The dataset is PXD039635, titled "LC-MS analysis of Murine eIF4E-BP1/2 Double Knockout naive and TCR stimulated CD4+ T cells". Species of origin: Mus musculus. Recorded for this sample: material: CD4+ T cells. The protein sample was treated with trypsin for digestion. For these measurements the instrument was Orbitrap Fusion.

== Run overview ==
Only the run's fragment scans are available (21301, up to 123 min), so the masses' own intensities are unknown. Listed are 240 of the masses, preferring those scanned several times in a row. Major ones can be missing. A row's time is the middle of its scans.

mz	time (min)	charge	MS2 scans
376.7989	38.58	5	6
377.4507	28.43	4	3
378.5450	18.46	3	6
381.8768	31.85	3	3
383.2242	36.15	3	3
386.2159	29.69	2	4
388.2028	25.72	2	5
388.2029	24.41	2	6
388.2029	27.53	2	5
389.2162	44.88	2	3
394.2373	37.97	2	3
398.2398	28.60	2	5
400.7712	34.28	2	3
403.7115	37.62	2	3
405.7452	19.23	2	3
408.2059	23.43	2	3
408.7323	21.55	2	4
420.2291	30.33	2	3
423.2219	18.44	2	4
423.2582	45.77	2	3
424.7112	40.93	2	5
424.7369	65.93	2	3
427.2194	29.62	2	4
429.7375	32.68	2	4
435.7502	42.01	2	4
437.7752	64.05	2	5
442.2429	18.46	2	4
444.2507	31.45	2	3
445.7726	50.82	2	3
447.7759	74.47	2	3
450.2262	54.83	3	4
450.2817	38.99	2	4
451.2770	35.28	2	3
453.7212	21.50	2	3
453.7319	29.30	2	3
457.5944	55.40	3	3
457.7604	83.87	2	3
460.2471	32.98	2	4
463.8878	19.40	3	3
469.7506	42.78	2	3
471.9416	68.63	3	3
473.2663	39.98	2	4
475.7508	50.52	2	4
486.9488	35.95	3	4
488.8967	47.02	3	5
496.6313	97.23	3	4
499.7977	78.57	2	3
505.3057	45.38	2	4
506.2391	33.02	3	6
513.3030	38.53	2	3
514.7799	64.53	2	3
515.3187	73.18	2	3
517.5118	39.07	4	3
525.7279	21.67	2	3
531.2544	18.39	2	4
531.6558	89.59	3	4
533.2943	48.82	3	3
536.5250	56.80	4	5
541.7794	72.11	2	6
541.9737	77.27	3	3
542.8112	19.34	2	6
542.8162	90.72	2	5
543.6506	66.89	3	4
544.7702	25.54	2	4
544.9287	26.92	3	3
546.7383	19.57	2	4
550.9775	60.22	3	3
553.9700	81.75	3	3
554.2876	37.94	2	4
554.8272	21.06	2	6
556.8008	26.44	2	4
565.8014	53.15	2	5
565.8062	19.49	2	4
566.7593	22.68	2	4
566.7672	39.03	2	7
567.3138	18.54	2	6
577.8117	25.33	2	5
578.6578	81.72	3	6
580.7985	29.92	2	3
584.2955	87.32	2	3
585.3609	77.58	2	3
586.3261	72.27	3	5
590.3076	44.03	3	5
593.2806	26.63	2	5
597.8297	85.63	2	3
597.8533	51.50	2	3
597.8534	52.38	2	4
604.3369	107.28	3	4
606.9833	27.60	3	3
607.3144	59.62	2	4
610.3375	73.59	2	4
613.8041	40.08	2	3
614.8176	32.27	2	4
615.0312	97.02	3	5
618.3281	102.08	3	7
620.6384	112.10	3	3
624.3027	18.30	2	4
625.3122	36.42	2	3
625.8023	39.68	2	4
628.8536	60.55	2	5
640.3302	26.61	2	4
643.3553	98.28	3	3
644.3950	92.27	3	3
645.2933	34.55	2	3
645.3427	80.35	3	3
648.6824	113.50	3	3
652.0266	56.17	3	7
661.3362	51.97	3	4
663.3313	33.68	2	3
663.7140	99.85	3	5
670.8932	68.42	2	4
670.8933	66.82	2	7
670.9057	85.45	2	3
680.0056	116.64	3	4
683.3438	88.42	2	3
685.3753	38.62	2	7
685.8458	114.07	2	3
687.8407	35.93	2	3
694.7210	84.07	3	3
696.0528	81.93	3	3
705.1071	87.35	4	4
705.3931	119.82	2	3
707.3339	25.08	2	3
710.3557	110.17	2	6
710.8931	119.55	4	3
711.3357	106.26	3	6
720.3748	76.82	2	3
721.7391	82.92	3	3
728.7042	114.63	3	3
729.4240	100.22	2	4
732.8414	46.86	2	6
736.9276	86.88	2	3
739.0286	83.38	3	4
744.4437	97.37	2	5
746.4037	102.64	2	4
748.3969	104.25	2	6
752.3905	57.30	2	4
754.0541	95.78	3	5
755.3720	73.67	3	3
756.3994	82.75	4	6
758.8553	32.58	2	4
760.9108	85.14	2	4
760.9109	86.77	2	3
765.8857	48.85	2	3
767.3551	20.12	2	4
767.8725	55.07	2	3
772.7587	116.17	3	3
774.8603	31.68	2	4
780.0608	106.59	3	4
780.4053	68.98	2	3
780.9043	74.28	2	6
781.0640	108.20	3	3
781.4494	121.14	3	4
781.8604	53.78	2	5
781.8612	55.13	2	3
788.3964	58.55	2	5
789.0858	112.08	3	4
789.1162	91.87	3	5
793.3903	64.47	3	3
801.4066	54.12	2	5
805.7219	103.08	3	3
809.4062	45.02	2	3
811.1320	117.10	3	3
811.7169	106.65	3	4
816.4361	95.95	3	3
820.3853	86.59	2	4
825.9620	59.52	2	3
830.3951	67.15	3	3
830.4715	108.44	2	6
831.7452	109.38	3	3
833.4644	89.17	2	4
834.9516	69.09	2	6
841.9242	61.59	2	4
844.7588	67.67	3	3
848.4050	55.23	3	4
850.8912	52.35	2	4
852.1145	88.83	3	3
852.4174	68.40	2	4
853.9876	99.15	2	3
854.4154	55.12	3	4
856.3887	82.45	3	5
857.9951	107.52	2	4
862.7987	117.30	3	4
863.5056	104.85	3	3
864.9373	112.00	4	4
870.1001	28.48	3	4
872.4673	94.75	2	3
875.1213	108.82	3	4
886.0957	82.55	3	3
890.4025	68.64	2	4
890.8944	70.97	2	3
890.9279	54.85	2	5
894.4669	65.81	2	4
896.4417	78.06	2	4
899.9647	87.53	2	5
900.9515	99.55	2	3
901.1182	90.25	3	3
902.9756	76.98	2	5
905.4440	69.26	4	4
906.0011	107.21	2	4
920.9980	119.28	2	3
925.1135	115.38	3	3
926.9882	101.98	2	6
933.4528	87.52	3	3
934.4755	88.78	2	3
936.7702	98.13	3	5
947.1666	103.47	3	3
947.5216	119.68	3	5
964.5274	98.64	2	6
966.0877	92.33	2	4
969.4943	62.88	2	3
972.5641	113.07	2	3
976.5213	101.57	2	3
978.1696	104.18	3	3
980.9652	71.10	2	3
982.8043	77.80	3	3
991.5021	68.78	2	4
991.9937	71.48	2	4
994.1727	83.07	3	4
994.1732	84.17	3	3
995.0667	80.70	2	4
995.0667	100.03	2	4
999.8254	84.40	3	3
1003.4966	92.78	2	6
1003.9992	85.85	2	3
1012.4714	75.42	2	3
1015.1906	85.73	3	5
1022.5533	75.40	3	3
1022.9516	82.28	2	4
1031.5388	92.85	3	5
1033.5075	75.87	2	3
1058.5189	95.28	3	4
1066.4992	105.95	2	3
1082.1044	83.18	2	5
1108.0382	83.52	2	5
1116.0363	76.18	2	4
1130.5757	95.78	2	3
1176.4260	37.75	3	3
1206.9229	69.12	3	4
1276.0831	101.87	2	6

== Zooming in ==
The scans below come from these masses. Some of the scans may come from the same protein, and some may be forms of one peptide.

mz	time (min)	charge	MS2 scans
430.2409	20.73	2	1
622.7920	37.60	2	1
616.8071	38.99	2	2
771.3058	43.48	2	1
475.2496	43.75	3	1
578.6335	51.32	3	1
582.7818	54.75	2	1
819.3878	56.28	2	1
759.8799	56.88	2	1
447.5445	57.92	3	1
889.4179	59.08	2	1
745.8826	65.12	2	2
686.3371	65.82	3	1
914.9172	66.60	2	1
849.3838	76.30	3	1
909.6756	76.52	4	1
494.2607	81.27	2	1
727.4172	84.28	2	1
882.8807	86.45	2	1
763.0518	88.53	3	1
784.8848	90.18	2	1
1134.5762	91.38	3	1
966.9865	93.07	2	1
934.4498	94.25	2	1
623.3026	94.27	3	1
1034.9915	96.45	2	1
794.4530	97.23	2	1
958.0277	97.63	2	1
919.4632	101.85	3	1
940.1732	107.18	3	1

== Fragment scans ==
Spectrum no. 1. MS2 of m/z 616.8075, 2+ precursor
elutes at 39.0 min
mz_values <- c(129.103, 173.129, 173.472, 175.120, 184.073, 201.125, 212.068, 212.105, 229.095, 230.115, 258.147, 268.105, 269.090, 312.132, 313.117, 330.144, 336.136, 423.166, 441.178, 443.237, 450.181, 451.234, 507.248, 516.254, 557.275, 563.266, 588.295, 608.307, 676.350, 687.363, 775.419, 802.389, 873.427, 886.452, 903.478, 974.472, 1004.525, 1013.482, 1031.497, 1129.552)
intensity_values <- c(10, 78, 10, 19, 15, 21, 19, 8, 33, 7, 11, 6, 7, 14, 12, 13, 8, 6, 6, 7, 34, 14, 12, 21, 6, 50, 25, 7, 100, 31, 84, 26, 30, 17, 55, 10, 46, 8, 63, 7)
First choice: NNTQVLINC(cm)R
Assignment confidence: very high, 99%
Ions assigned:
y1 175.120
y2 336.136
y3 450.181
y4 563.266
y5 676.350
y6 775.419
y7 903.478
y8 1004.525
b2 229.095
b3 330.144
b5 557.275
y7-NH3 886.452
b2-NH3 212.068
b3-H2O 312.132
b3-NH3 313.117
b4-NH3 441.178
internal-TQ-H2O 212.105
internal-TQ 230.115

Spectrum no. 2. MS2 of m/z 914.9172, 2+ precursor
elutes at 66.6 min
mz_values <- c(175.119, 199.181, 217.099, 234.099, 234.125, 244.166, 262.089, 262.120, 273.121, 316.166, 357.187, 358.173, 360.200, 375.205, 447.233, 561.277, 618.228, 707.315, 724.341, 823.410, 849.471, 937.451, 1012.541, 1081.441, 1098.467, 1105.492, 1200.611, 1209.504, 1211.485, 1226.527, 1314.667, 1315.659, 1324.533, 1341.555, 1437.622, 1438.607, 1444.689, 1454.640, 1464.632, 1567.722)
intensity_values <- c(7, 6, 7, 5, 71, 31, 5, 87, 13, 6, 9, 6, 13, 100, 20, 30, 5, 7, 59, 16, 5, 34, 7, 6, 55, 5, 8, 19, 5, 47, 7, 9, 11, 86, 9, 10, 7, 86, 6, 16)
First choice: NFILDQC(cm)NVYNSGQR
Assignment confidence: very high, 99%
Ions assigned:
y1 175.119
y3 360.200
y4 447.233
y5 561.277
y6 724.341
y7 823.410
y8 937.451
y9 1098.467
y10 1226.527
y11 1341.555
y12 1454.640
y13 1567.722
b2 262.120
b3 375.205
y6-NH3 707.315
y9-NH3 1081.441
y10-NH3 1209.504
y11-NH3 1324.533
y12-NH3 1437.622
b3-NH3 358.173
a2 234.125
Likely co-fragmented peptide: ASNLENSTYDLYTIPK, charge 2, m/z 914.95; its peaks: y2 244.166, b3 273.121, y7 849.471, y8 1012.541, y11 1314.667

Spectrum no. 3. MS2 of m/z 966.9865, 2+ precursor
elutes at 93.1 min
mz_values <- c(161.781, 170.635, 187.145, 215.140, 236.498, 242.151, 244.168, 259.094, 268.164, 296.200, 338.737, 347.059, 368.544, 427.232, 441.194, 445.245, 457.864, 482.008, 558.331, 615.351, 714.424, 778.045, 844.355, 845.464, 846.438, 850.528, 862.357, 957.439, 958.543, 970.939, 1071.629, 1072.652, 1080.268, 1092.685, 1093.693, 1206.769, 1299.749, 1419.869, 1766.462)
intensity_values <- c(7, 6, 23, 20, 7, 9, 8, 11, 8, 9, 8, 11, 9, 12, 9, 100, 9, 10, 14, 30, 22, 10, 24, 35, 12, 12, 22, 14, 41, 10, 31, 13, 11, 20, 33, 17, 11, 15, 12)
First choice: TIEEC(cm)EVILMVGLPGSGK
Assignment confidence: very high, 99%
Ions assigned:
y5 445.245
y6 558.331
y7 615.351
y8 714.424
y9 845.464
y10 958.543
y11 1071.629
y13 1299.749
b2 215.140
b7 862.357
y5-H2O 427.232
b7-H2O 844.355
b8-H2O 957.439
a2 187.145
internal-EE 259.094

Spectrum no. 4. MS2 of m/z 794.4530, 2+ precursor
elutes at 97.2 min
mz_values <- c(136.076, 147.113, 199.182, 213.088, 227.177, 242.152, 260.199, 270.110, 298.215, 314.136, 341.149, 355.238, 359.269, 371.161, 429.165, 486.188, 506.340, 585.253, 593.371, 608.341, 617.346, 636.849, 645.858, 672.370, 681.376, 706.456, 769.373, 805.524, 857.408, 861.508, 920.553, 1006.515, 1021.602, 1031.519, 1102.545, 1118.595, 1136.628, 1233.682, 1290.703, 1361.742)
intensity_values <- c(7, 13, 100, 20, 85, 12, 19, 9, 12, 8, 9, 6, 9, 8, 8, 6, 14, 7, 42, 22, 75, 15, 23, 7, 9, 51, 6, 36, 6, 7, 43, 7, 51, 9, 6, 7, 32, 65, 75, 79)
First choice: LLAGPDTDVLSFVLK
Assignment confidence: very high, 99%
Ions assigned:
y1 147.113
y2 260.199
y3 359.269
y4 506.340
y5 593.371
y6 706.456
y7 805.524
y8 920.553
y9 1021.602
y10 1136.628
y11 1233.682
y11++ 617.346
y12 1290.703
y12++ 645.858
y13 1361.742
y13++ 681.376
b2 227.177
b3 298.215
b4 355.238
y11-H2O++ 608.341
y12-H2O++ 636.849
y13-H2O++ 672.370
a2 199.182
internal-PD 213.088
internal-LAG 242.152
internal-GPD 270.110
internal-PDT 314.136
internal-AGPD 341.149
internal-GPDT 371.161
internal-PDTD 429.165

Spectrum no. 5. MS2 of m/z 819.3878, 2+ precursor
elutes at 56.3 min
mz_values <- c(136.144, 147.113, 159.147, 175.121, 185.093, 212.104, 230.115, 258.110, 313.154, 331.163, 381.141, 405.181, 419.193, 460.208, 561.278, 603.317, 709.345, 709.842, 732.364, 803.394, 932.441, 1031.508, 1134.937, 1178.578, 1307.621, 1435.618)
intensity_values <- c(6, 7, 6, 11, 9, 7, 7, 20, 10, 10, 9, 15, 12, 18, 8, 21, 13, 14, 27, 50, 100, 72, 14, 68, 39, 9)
First choice: TTQEFVEAEAIEDR
Assignment confidence: very high, 99%
Ions assigned:
y1 175.121
y3 419.193
y5 603.317
y6 732.364
y7 803.394
y8 932.441
y9 1031.508
y10 1178.578
y11 1307.621
b3 331.163
b4 460.208
y12-H2O++ 709.345
b2-H2O 185.093
b3-H2O 313.154
internal-TQ-H2O 212.104
internal-TQ 230.115
internal-QE 258.110
internal-QEF 405.181
y12-H2O++ isotope 709.842

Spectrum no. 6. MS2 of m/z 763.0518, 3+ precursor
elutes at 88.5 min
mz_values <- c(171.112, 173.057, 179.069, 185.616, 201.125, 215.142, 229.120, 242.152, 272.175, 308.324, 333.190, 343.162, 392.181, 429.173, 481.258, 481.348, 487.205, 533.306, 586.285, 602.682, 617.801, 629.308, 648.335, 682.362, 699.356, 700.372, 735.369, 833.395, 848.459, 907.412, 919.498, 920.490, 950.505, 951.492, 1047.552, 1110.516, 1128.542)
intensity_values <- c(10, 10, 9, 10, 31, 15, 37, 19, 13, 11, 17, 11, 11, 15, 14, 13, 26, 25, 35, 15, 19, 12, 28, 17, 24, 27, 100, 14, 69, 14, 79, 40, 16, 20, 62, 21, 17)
First choice: VEEEVINDQALQALSDSLGTR
Assignment confidence: very high, 99%
Ions assigned:
y3 333.190
y5 533.306
y6 648.335
y7 735.369
y8 848.459
y9 919.498
y10 1047.552
b2 229.120
b4 487.205
b5 586.285
b6 699.356
b10-NH3 1110.516
a2 201.125
internal-LG 171.112
internal-LQ 242.152
internal-IND 343.162
internal-NDQA 429.173

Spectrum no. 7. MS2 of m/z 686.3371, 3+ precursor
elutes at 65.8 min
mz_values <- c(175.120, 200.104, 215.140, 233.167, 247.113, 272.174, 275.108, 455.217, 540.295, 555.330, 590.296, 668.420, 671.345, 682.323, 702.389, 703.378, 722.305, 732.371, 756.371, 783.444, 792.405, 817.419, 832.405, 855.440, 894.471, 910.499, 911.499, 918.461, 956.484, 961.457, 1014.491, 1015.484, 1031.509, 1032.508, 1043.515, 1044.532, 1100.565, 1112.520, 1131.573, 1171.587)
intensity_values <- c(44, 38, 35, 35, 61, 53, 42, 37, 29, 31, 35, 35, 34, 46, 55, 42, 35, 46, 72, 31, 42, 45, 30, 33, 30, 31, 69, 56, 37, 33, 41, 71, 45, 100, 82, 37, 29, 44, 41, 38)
First choice: LC(cm)AQLEGLQSTVTDHVER
Assignment confidence: very high, 99%
Ions assigned:
y1 175.120
y4 540.295
y6 756.371
y7 855.440
y8 956.484
y9 1043.515
y10 1171.587
y12++ 671.345
y14++ 792.405
b2 275.108
b9 1014.491
a2 247.113

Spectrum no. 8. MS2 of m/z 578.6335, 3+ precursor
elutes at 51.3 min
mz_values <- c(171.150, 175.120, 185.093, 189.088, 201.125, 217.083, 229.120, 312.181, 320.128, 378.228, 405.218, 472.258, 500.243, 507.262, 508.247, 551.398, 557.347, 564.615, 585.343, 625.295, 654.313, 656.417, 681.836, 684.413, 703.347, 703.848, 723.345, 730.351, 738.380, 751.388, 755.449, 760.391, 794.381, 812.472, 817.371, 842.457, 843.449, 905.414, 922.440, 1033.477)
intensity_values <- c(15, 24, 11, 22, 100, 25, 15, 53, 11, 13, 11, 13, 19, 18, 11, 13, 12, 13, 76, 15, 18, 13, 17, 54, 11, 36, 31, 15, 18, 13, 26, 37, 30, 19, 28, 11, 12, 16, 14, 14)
First choice: SRDLLVQQASQC(cm)LSK
Assignment confidence: very high, 99%
Ions assigned:
y4 508.247
y6 723.345
y7 794.381
y8 922.440
b4 472.258
b5 585.343
b6 684.413
b7 812.472
y8-NH3 905.414
y9-NH3 1033.477
a5 557.347
a6 656.417

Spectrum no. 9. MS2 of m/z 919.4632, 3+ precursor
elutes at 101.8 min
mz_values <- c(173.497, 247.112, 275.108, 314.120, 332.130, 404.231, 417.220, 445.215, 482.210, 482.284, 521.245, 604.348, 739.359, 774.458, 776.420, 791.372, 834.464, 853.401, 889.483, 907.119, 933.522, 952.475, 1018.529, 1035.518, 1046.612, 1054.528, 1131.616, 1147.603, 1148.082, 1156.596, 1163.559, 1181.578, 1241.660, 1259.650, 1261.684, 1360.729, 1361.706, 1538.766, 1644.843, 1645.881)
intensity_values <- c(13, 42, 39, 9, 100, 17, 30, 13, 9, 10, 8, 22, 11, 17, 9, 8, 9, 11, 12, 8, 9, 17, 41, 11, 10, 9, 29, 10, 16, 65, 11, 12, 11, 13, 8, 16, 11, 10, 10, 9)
First choice: C(cm)LGIPNTAHFANVTQIEDAVSLWAK
Assignment confidence: very high, 99%
Ions assigned:
y3 404.231
y5 604.348
y7 774.458
y8 889.483
y9 1018.529
y10 1131.616
y12 1360.729
y21++ 1156.596
y23++ 1241.660
b2 275.108
b3 332.130
b4 445.215
y21-H2O++ 1147.603
y21-NH3++ 1148.082
b3-H2O 314.120
b7-H2O 739.359
a2 247.112
a4 417.220

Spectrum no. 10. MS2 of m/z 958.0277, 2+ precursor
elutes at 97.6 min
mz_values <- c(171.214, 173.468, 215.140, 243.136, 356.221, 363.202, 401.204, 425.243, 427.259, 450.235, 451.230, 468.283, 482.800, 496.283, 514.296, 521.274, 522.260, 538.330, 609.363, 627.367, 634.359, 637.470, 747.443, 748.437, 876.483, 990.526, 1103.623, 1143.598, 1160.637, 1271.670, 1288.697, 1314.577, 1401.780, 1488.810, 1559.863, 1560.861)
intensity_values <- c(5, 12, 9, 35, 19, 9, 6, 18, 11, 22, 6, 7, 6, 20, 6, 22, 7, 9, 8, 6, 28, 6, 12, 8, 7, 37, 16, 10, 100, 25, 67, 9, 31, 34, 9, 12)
First choice: LELASLQGLNEILASSTR
Assignment confidence: very high, 99%
Ions assigned:
y3 363.202
y4 450.235
y5 521.274
y6 634.359
y7 747.443
y8 876.483
y9 990.526
y10 1103.623
y11 1160.637
y12 1288.697
y13 1401.780
y14 1488.810
y15 1559.863
b2 243.136
b3 356.221
b4 427.259
b5 514.296
y12-NH3 1271.670
b5-H2O 496.283
b6-H2O 609.363
a2 215.140
internal-ELAS 401.204
y15 isotope 1560.861

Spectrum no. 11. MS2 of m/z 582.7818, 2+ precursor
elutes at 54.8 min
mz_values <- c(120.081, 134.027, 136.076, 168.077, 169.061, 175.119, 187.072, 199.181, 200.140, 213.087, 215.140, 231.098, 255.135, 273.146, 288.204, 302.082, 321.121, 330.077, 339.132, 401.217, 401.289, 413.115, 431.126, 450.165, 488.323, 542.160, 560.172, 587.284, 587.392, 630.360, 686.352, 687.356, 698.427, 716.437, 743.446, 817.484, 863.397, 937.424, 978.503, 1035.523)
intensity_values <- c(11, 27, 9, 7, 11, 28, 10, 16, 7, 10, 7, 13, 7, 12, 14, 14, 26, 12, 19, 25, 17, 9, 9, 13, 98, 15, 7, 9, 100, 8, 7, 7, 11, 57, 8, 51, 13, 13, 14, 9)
First choice: EGC(cm)TEVSLLR
Assignment confidence: very high, 99%
Ions assigned:
y1 175.119
y2 288.204
y3 401.289
y4 488.323
y5 587.392
y6 716.437
y7 817.484
y8 978.503
y9 1035.523
b2 187.072
y6-H2O 698.427
b2-H2O 169.061
b3-H2O 330.077
b4-H2O 431.126
b5-H2O 560.172
internal-TE-H2O 213.087
internal-TE 231.098

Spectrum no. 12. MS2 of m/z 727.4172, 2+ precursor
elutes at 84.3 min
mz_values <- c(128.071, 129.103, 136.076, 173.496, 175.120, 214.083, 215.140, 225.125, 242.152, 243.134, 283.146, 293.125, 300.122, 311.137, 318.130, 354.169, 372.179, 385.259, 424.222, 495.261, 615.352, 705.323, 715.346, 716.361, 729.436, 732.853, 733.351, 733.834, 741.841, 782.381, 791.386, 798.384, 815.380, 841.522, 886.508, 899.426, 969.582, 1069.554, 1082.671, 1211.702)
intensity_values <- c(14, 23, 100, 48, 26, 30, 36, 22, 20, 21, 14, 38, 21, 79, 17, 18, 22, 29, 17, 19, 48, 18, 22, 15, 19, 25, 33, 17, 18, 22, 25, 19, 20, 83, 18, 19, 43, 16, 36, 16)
First choice: ELELQILTEPIR
Assignment confidence: very high, 99%
Ions assigned:
y1 175.120
y3 385.259
y5 615.352
y7 841.522
y8 969.582
y9 1082.671
y10 1211.702
b2 243.134
b3 372.179
b2-H2O 225.125
b3-H2O 354.169
a2 215.140

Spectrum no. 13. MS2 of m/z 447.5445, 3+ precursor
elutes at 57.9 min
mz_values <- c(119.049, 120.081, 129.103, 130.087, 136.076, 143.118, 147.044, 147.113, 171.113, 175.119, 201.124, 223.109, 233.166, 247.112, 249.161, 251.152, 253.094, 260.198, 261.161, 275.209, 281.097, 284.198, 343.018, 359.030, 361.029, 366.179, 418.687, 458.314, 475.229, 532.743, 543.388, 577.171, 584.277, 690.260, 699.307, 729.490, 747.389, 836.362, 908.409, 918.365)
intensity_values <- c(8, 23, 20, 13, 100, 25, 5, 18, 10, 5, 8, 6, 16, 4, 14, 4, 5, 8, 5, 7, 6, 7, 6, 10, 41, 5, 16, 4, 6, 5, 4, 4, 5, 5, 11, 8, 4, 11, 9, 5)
First choice: YLDLHDC(cm)YLK
Assignment confidence: very high, 99%
Ions assigned:
y1 147.113
y2 260.198
y4 584.277
y5 699.307
y6 836.362
y6++ 418.687
y7++ 475.229
y8++ 532.743
b7 918.365
y1-H2O 129.103
y1-NH3 130.087
a2 249.161
internal-LH 251.152
internal-HD 253.094
internal-DLH 366.179
internal-HDC(cm)Y 577.171
Imm-Y 136.076

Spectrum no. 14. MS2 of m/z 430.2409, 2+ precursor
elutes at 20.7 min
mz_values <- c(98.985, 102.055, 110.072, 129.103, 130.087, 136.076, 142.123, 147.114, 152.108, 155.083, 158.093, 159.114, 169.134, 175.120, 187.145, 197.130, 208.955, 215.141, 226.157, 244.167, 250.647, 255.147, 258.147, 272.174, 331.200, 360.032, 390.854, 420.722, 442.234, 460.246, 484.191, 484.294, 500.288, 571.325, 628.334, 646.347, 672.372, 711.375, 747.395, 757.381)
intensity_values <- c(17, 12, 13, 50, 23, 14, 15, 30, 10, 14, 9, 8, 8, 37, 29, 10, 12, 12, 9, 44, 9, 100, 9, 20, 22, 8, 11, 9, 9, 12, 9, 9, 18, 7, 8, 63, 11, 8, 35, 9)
First choice: TARALGDR
Assignment confidence: low, 45%
Other contenders: none of these [low, 55%]
Ions assigned:
y1 175.120
y4 460.246
y1-NH3 158.093
y4-H2O 442.234
b2-H2O 155.083

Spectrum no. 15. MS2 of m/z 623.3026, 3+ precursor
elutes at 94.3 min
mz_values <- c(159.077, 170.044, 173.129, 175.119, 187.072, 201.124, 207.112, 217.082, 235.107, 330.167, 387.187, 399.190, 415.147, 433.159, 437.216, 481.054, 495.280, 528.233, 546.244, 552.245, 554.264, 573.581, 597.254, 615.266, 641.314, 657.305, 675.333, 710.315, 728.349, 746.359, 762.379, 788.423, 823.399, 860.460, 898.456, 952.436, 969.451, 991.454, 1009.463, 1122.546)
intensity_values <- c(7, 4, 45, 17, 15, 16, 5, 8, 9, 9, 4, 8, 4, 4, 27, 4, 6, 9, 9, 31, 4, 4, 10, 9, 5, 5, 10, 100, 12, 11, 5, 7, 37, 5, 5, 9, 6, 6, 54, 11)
First choice: SLSESELIGELSADFDR
Assignment confidence: very high, 98%
Ions assigned:
y1 175.119
y3 437.216
y4 552.245
y6 710.315
y7 823.399
y8 952.436
y9 1009.463
y10 1122.546
b2 201.124
b7 746.359
y9-H2O 991.454
b4-H2O 399.190
b6-H2O 615.266
b7-H2O 728.349
b9-H2O 898.456
a2 173.129
internal-SA 159.077
internal-GE 187.072
internal-SE 217.082
internal-LSE 330.167
internal-GELS 387.187
internal-SESE 433.159

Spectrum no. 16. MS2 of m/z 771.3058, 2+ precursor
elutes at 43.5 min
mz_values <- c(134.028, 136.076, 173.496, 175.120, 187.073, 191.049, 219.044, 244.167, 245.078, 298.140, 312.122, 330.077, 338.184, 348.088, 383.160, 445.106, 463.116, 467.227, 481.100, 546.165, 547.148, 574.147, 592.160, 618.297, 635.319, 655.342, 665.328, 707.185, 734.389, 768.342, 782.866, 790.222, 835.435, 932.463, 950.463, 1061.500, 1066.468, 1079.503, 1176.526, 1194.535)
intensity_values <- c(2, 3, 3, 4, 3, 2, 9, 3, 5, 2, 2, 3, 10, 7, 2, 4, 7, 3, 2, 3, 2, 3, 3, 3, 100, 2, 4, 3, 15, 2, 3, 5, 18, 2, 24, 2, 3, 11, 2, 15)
First choice: C(cm)GEDEDTVPAEYR
Assignment confidence: very high, 99%
Ions assigned:
y1 175.120
y2 338.184
y3 467.227
y5 635.319
y6 734.389
y7 835.435
y8 950.463
y9 1079.503
y10 1194.535
b2 219.044
b3 348.088
b4 463.116
b5 592.160
b6 707.185
y5-NH3 618.297
y9-H2O 1061.500
y10-H2O 1176.526
b3-H2O 330.077
b4-H2O 445.106
b5-H2O 574.147
b7-H2O 790.222
a1 134.028
a2 191.049
internal-GE 187.073
internal-ED 245.078
internal-PAE 298.140
Imm-Y 136.076

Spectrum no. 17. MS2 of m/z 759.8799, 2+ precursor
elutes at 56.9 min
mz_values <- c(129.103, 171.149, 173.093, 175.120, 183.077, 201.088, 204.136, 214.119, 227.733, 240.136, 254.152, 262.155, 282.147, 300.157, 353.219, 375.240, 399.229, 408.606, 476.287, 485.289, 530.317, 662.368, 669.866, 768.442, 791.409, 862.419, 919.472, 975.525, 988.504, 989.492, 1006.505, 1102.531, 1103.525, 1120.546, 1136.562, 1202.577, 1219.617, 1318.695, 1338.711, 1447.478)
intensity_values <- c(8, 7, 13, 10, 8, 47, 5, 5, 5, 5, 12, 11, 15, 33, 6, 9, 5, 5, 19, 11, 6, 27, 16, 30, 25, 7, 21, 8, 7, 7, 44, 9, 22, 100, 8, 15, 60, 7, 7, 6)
First choice: EAVVNSQEWTLSR
Assignment confidence: very high, 99%
Ions assigned:
y1 175.120
y2 262.155
y3 375.240
y4 476.287
y5 662.368
y6 791.409
y7 919.472
y8 1006.505
y9 1120.546
y10 1219.617
y11 1318.695
b2 201.088
b3 300.157
b4 399.229
y8-H2O 988.504
y8-NH3 989.492
y9-H2O 1102.531
y9-NH3 1103.525
y10-NH3 1202.577
b2-H2O 183.077
b3-H2O 282.147
a2 173.093
internal-VN 214.119

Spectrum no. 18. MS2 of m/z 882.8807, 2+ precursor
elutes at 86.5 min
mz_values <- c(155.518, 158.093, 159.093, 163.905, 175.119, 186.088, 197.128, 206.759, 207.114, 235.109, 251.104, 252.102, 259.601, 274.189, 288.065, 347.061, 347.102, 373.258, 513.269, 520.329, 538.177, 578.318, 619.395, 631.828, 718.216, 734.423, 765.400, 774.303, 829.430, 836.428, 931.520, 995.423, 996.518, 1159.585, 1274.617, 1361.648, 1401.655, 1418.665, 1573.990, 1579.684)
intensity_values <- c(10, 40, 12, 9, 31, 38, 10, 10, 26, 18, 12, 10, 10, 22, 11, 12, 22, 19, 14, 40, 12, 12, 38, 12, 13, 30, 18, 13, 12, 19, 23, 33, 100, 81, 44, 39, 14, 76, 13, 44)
First choice: NAC(cm)GSDYDFDVFVVR
Assignment confidence: very high, 99%
Ions assigned:
y1 175.119
y2 274.189
y3 373.258
y4 520.329
y5 619.395
y6 734.423
y8 996.518
y9 1159.585
y10 1274.617
y11 1361.648
y12 1418.665
y13 1579.684
b2 186.088
b3 347.102
y12-NH3 1401.655
a2 158.093

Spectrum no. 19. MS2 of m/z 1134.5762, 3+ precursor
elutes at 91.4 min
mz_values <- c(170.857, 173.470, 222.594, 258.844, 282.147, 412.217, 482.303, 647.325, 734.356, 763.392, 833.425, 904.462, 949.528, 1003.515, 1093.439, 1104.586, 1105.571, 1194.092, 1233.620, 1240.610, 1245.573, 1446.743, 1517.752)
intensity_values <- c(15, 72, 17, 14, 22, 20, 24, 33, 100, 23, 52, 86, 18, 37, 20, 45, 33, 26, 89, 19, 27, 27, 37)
First choice: LKPPFPADVGVFGC(cm)PTTVANVETVAVSPTIC(cm)R
Assignment confidence: high, 90%
Ions assigned:
y5 647.325
y6 734.356
y7 833.425
y8 904.462
y9 1003.515
y10 1104.586
y11 1233.620
y13 1446.743
y14 1517.752

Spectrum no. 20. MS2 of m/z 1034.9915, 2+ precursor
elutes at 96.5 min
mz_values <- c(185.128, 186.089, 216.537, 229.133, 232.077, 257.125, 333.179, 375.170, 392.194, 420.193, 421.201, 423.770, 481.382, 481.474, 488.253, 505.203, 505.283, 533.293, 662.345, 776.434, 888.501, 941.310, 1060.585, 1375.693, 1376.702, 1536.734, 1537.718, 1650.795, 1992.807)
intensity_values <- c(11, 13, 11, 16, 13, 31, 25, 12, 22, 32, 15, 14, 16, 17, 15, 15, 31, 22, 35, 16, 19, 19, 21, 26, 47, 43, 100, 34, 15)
First choice: GAGAYIC(cm)GEETALIESIEGK
Assignment confidence: very high, 99%
Ions assigned:
y3 333.179
y5 533.293
y6 662.345
y8 888.501
y10 1060.585
y13 1375.693
y14 1536.734
b3 186.089
b4 257.125
b5 420.193
a5 392.194

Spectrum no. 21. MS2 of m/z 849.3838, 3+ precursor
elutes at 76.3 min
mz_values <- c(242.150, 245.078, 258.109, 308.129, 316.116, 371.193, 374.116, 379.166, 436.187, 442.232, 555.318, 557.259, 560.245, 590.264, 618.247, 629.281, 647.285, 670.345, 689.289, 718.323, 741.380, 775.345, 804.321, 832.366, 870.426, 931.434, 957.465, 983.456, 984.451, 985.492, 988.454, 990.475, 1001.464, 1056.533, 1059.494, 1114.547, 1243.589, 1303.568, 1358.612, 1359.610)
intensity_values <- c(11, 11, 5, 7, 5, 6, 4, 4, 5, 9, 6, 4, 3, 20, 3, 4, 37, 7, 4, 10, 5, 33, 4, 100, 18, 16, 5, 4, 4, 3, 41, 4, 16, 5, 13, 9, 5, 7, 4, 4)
First choice: LQEALDAEMLEDEAGVGGAGPGGAC(cm)K
Assignment confidence: very high, 99%
Ions assigned:
y2 308.129
y3 379.166
y4 436.187
y6 590.264
y7 647.285
y8 718.323
y9 775.345
y10 832.366
y11 931.434
y12 988.454
y13 1059.494
y15 1303.568
b2 242.150
b3 371.193
b4 442.232
b5 555.318
b6 670.345
b7 741.380
b8 870.426
b9 1001.464
b10 1114.547
b11 1243.589
b12 1358.612
b9-H2O 983.456
internal-ED 245.078
internal-QE 258.109
internal-DAE 316.116
b12 isotope 1359.610

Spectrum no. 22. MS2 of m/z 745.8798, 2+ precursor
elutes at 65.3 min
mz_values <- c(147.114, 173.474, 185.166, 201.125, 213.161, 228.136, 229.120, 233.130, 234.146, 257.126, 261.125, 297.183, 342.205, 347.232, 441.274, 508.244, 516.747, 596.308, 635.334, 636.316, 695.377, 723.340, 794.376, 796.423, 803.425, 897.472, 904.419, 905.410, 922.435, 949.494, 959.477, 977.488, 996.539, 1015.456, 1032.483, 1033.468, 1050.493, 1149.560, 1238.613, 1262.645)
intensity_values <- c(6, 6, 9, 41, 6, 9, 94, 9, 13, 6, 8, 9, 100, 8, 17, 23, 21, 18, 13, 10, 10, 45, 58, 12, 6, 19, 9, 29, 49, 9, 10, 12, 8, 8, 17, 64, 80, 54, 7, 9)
Compared with scan 8, the neutral mass is about 243.13 Da lighter. Shared peaks include that scan's y4, y6, y7 and y8. Shifted by that mass: that scan's b4 to 229.120 (b2 here), b5 to 342.205 (b3 here), b6 to 441.274 (b4 here).
First choice: DLLVQQASQC(cm)LSK
Assignment confidence: very high, 99%
Ions assigned:
y1 147.114
y2 234.146
y3 347.232
y4 508.244
y6 723.340
y7 794.376
y8 922.435
y9 1050.493
y10 1149.560
y11 1262.645
b2 229.120
b3 342.205
b4 441.274
y8-H2O 904.419
y8-NH3 905.410
y9-H2O 1032.483
y9-NH3 1033.468
y9-H2O++ 516.747
a2 201.125
internal-LV-CO 185.166
internal-LV 213.161
internal-VQ 228.136
internal-QQ 257.126

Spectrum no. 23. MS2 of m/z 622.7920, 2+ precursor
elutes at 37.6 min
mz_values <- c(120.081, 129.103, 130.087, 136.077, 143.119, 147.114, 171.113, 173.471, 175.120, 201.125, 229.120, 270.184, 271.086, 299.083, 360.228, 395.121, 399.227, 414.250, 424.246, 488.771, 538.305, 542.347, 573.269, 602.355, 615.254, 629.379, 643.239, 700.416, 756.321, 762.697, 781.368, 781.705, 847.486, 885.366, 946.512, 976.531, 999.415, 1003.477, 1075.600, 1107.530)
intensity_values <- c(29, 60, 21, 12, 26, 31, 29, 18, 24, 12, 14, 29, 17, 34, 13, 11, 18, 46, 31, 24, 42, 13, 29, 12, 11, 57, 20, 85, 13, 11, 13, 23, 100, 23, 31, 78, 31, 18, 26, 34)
First choice: HC(cm)NMVLENVK
Assignment confidence: very high, 99%
Ions assigned:
y1 147.114
y3 360.228
y5 602.355
y8 946.512
y9 1107.530
b2 299.083
b5 643.239
b6 756.321
b7 885.366
b8 999.415
y1-H2O 129.103
y1-NH3 130.087
b3-H2O 395.121
a2 271.086
Likely co-fragmented peptide: GIVEFASKPAAR, charge 2, m/z 623.35; its peaks: b2 171.113, y1 175.120, b3 270.184, b4 399.227, y4 414.250, y5 542.347, y6 629.379, y7 700.416, y8 847.486, y9 976.531, y10 1075.600

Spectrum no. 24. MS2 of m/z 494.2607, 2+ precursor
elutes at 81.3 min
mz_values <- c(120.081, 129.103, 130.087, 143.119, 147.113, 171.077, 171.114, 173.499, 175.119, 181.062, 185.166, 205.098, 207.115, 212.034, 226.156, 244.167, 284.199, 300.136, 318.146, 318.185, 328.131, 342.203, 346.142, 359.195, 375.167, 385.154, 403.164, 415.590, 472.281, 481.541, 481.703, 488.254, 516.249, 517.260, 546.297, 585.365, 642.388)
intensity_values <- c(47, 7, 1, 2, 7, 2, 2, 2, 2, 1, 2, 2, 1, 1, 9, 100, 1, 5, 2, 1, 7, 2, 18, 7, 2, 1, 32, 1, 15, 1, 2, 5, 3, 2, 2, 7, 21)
First choice: IC(cm)QEVLPK
Assignment confidence: moderate, 80%
Other contenders: none of these [very low, 20%]
Ions assigned:
y1 147.113
y2 244.167
y5 585.365
b3 403.164
y1-H2O 129.103
y1-NH3 130.087
y2-H2O 226.156
b3-H2O 385.154
a3 375.167
internal-EVL 342.203

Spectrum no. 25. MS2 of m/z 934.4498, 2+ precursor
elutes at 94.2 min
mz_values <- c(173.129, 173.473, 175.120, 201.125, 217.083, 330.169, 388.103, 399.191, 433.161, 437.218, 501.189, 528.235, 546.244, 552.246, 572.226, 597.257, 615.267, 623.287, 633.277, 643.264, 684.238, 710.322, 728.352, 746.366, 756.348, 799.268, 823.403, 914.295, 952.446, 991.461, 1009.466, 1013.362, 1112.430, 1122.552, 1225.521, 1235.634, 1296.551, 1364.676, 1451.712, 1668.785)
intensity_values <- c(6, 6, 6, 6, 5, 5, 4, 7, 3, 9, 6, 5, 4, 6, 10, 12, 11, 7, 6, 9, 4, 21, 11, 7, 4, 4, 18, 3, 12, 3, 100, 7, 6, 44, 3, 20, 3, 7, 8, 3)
The same neutral mass as scan 15, at another charge and at about the same time. The peaks in common include that scan's y1, y3, y4, y6, y7, y8, y9 and y10.
First choice: SLSESELIGELSADFDR
Assignment confidence: very high, 98%
Ions assigned:
y1 175.120
y3 437.218
y4 552.246
y5 623.287
y6 710.322
y7 823.403
y8 952.446
y9 1009.466
y10 1122.552
y11 1235.634
y12 1364.676
y13 1451.712
b2 201.125
b6 633.277
b7 746.366
y9-H2O 991.461
b4-H2O 399.191
b6-H2O 615.267
b7-H2O 728.352
a2 173.129
internal-SE 217.083
internal-LSE 330.169
internal-SESE 433.161

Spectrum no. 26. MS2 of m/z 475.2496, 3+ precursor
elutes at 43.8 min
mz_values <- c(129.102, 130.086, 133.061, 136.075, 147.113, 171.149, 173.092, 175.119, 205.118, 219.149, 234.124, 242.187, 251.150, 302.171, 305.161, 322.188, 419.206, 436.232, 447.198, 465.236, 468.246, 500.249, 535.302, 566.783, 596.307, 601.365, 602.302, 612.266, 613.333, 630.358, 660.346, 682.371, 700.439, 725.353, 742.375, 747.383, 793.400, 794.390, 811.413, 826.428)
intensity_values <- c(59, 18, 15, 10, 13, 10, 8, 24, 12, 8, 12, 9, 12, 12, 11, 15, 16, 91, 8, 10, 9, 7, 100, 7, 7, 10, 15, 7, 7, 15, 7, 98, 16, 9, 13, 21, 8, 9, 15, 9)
First choice: LKENQEFVNFR
Assignment confidence: very high, 98%
Ions assigned:
y1 175.119
y2 322.188
y3 436.232
y4 535.302
y5 682.371
y6 811.413
b2 242.187
b5 613.333
b6 742.375
y2-NH3 305.161
y3-NH3 419.206
y6-H2O 793.400
y6-NH3 794.390
b4-NH3 468.246
b5-NH3 596.307
b6-NH3 725.353
internal-KENQ 500.249

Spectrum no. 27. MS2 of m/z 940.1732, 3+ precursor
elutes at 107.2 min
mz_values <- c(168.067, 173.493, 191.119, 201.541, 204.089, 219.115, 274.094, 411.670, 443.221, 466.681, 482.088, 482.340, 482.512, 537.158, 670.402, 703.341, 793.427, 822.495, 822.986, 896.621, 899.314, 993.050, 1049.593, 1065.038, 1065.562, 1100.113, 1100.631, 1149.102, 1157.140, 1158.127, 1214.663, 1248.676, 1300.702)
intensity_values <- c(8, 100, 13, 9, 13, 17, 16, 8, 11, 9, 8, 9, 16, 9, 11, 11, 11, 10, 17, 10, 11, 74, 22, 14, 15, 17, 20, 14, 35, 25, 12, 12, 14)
First choice: AFSSLNTLPEDLRPIVPLFC(cm)SVLTK
Assignment confidence: high, 90%
Ions assigned:
y9 1065.562
y14++ 822.495
y17++ 993.050
y18++ 1049.593
y19++ 1100.113
y20++ 1157.140
y23++ 1300.702
b2 219.115
y22-NH3++ 1248.676
b7-H2O 703.341
a2 191.119

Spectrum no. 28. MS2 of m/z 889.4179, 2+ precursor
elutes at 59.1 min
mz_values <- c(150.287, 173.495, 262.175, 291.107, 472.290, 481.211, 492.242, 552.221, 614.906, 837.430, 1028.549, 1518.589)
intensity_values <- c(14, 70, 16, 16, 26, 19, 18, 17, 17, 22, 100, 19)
First choice: ALSTDC(cm)TPSGDLSPLSR
Assignment confidence: low, 60%
Other contenders: none of these [low, 40%]
Ions assigned:
y4 472.290
y10 1028.549

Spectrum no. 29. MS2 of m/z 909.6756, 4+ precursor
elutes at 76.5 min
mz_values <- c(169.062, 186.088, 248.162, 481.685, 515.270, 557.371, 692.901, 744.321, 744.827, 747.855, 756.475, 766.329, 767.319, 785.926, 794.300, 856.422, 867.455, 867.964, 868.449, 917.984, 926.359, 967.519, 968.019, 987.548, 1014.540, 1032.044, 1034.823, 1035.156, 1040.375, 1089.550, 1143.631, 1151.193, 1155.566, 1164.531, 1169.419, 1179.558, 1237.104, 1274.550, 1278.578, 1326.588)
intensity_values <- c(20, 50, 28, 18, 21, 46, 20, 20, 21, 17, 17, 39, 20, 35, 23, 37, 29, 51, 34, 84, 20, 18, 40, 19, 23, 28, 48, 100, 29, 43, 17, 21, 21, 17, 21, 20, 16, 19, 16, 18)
First choice: ANFSLPEKC(cm)DYMDEVTYGELEKEEAQPIVTK at M+1
Assignment confidence: high, 90%
Ions assigned:
y2 248.162
y5 557.371
y7 756.475
y9 1014.540
y12++ 692.901
y14++ 785.926
y15++ 867.455
y16++ 917.984
y17++ 967.519
y18++ 1032.044
y19++ 1089.550
y26+++ 1034.823
b2 186.088
b11 1326.588
b2-NH3 169.062
b5-H2O 515.270
y15++ isotope 867.964
y17++ isotope 968.019
y26+++ isotope 1035.156

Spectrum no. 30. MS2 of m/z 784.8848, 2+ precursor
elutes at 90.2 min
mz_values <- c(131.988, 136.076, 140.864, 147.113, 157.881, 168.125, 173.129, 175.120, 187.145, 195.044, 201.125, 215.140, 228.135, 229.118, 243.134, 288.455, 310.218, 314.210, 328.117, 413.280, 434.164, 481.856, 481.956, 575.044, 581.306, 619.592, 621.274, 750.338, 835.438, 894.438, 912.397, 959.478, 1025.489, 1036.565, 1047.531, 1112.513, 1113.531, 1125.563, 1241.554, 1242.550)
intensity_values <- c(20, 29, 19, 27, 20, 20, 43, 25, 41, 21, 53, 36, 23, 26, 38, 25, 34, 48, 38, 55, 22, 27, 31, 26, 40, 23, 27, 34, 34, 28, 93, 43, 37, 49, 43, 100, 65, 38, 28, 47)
First choice: LTLESLYQAVC(cm)DR
Assignment confidence: very high, 99%
Ions assigned:
y1 175.120
y5 621.274
y7 912.397
y8 1025.489
y9 1112.513
y10 1241.554
b2 215.140
b3-H2O 310.218
a2 187.145
Imm-Y 136.076

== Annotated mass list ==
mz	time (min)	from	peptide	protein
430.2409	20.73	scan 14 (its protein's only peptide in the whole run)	TARALGDR (only a guess)	Protocadherin gamma B2-alpha C (Q8K486), if the peptide is right (rests on one peptide)
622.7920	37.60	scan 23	HC(cm)NMVLENVK	Snrpd2
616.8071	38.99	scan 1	NNTQVLINC(cm)R	Snrpd2
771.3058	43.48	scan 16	C(cm)GEDEDTVPAEYR	Cast
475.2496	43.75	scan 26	LKENQEFVNFR	Nipsnap2
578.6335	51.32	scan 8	SRDLLVQQASQC(cm)LSK	Hnrnpul2
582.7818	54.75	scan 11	EGC(cm)TEVSLLR	Hnrnpul2
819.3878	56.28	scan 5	TTQEFVEAEAIEDR	Sltm
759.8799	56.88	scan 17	EAVVNSQEWTLSR	a variant or close relative of Agap2
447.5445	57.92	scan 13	YLDLHDC(cm)YLK	Sf3a3
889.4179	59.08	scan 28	ALSTDC(cm)TPSGDLSPLSR (uncertain)	Agap2, if the peptide is right
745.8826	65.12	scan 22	DLLVQQASQC(cm)LSK	Hnrnpul2
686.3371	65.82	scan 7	LC(cm)AQLEGLQSTVTDHVER	Edc4
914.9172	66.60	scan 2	NFILDQC(cm)NVYNSGQR	Hnrnpul2
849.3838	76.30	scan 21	LQEALDAEMLEDEAGVGGAGPGGAC(cm)K	Hnrnpul2
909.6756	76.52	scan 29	ANFSLPEKC(cm)DYMDEVTYGELEKEEAQPIVTK at M+1	Hnrnpul2
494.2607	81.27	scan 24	IC(cm)QEVLPK (uncertain)	Nipsnap2, if the peptide is right
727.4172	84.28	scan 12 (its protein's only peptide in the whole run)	ELELQILTEPIR	Arhgef7 (rests on one peptide)
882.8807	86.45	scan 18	NAC(cm)GSDYDFDVFVVR	Ndufv1
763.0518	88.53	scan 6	VEEEVINDQALQALSDSLGTR	Cast
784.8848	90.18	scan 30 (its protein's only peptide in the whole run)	LTLESLYQAVC(cm)DR	Usp4 (rests on one peptide)
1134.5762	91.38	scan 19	LKPPFPADVGVFGC(cm)PTTVANVETVAVSPTIC(cm)R	Ndufv1
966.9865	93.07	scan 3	TIEEC(cm)EVILMVGLPGSGK	Hnrnpul2
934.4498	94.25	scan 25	SLSESELIGELSADFDR	Cast
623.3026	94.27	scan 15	SLSESELIGELSADFDR	Cast
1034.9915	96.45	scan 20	GAGAYIC(cm)GEETALIESIEGK	Ndufv1
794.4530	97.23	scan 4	LLAGPDTDVLSFVLK	Rassf5
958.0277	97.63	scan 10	LELASLQGLNEILASSTR	Dnajc2
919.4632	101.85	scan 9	C(cm)LGIPNTAHFANVTQIEDAVSLWAK	Sf3a3
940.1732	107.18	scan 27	AFSSLNTLPEDLRPIVPLFC(cm)SVLTK	Pitrm1

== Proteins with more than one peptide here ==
- Scans 1 and 23: 2 peptides of Small nuclear ribonucleoprotein Sm D2 (Snrpd2, P62317). These scans cover residues 38-47 and 62-71 of its 118 residues.
- Scans 2, 3, 8, 11, 21, 22 and 29: 7 peptides of Heterogeneous nuclear ribonucleoprotein U-like protein 2 (Hnrnpul2, Q00PI9). These scans cover residues 33-58, 304-313, 446-463, 505-519, 530-544 and 592-622 of its 745 residues.
- Scans 6, 15, 16 and 25: 3 peptides of Calpastatin (Cast, P51125). These scans cover residues 361-381, 408-420 and 442-458 of its 788 residues.
- Scans 9 and 13: 2 peptides of Splicing factor 3A subunit 3 (Sf3a3, Q9D554). These scans cover residues 139-148 and 437-461 of its 501 residues.
- Scans 18, 19 and 20: 3 peptides of NADH dehydrogenase [ubiquinone] flavoprotein 1, mitochondrial (Ndufv1, Q91YT0). These scans cover residues 185-219 and 225-256 of its 464 residues.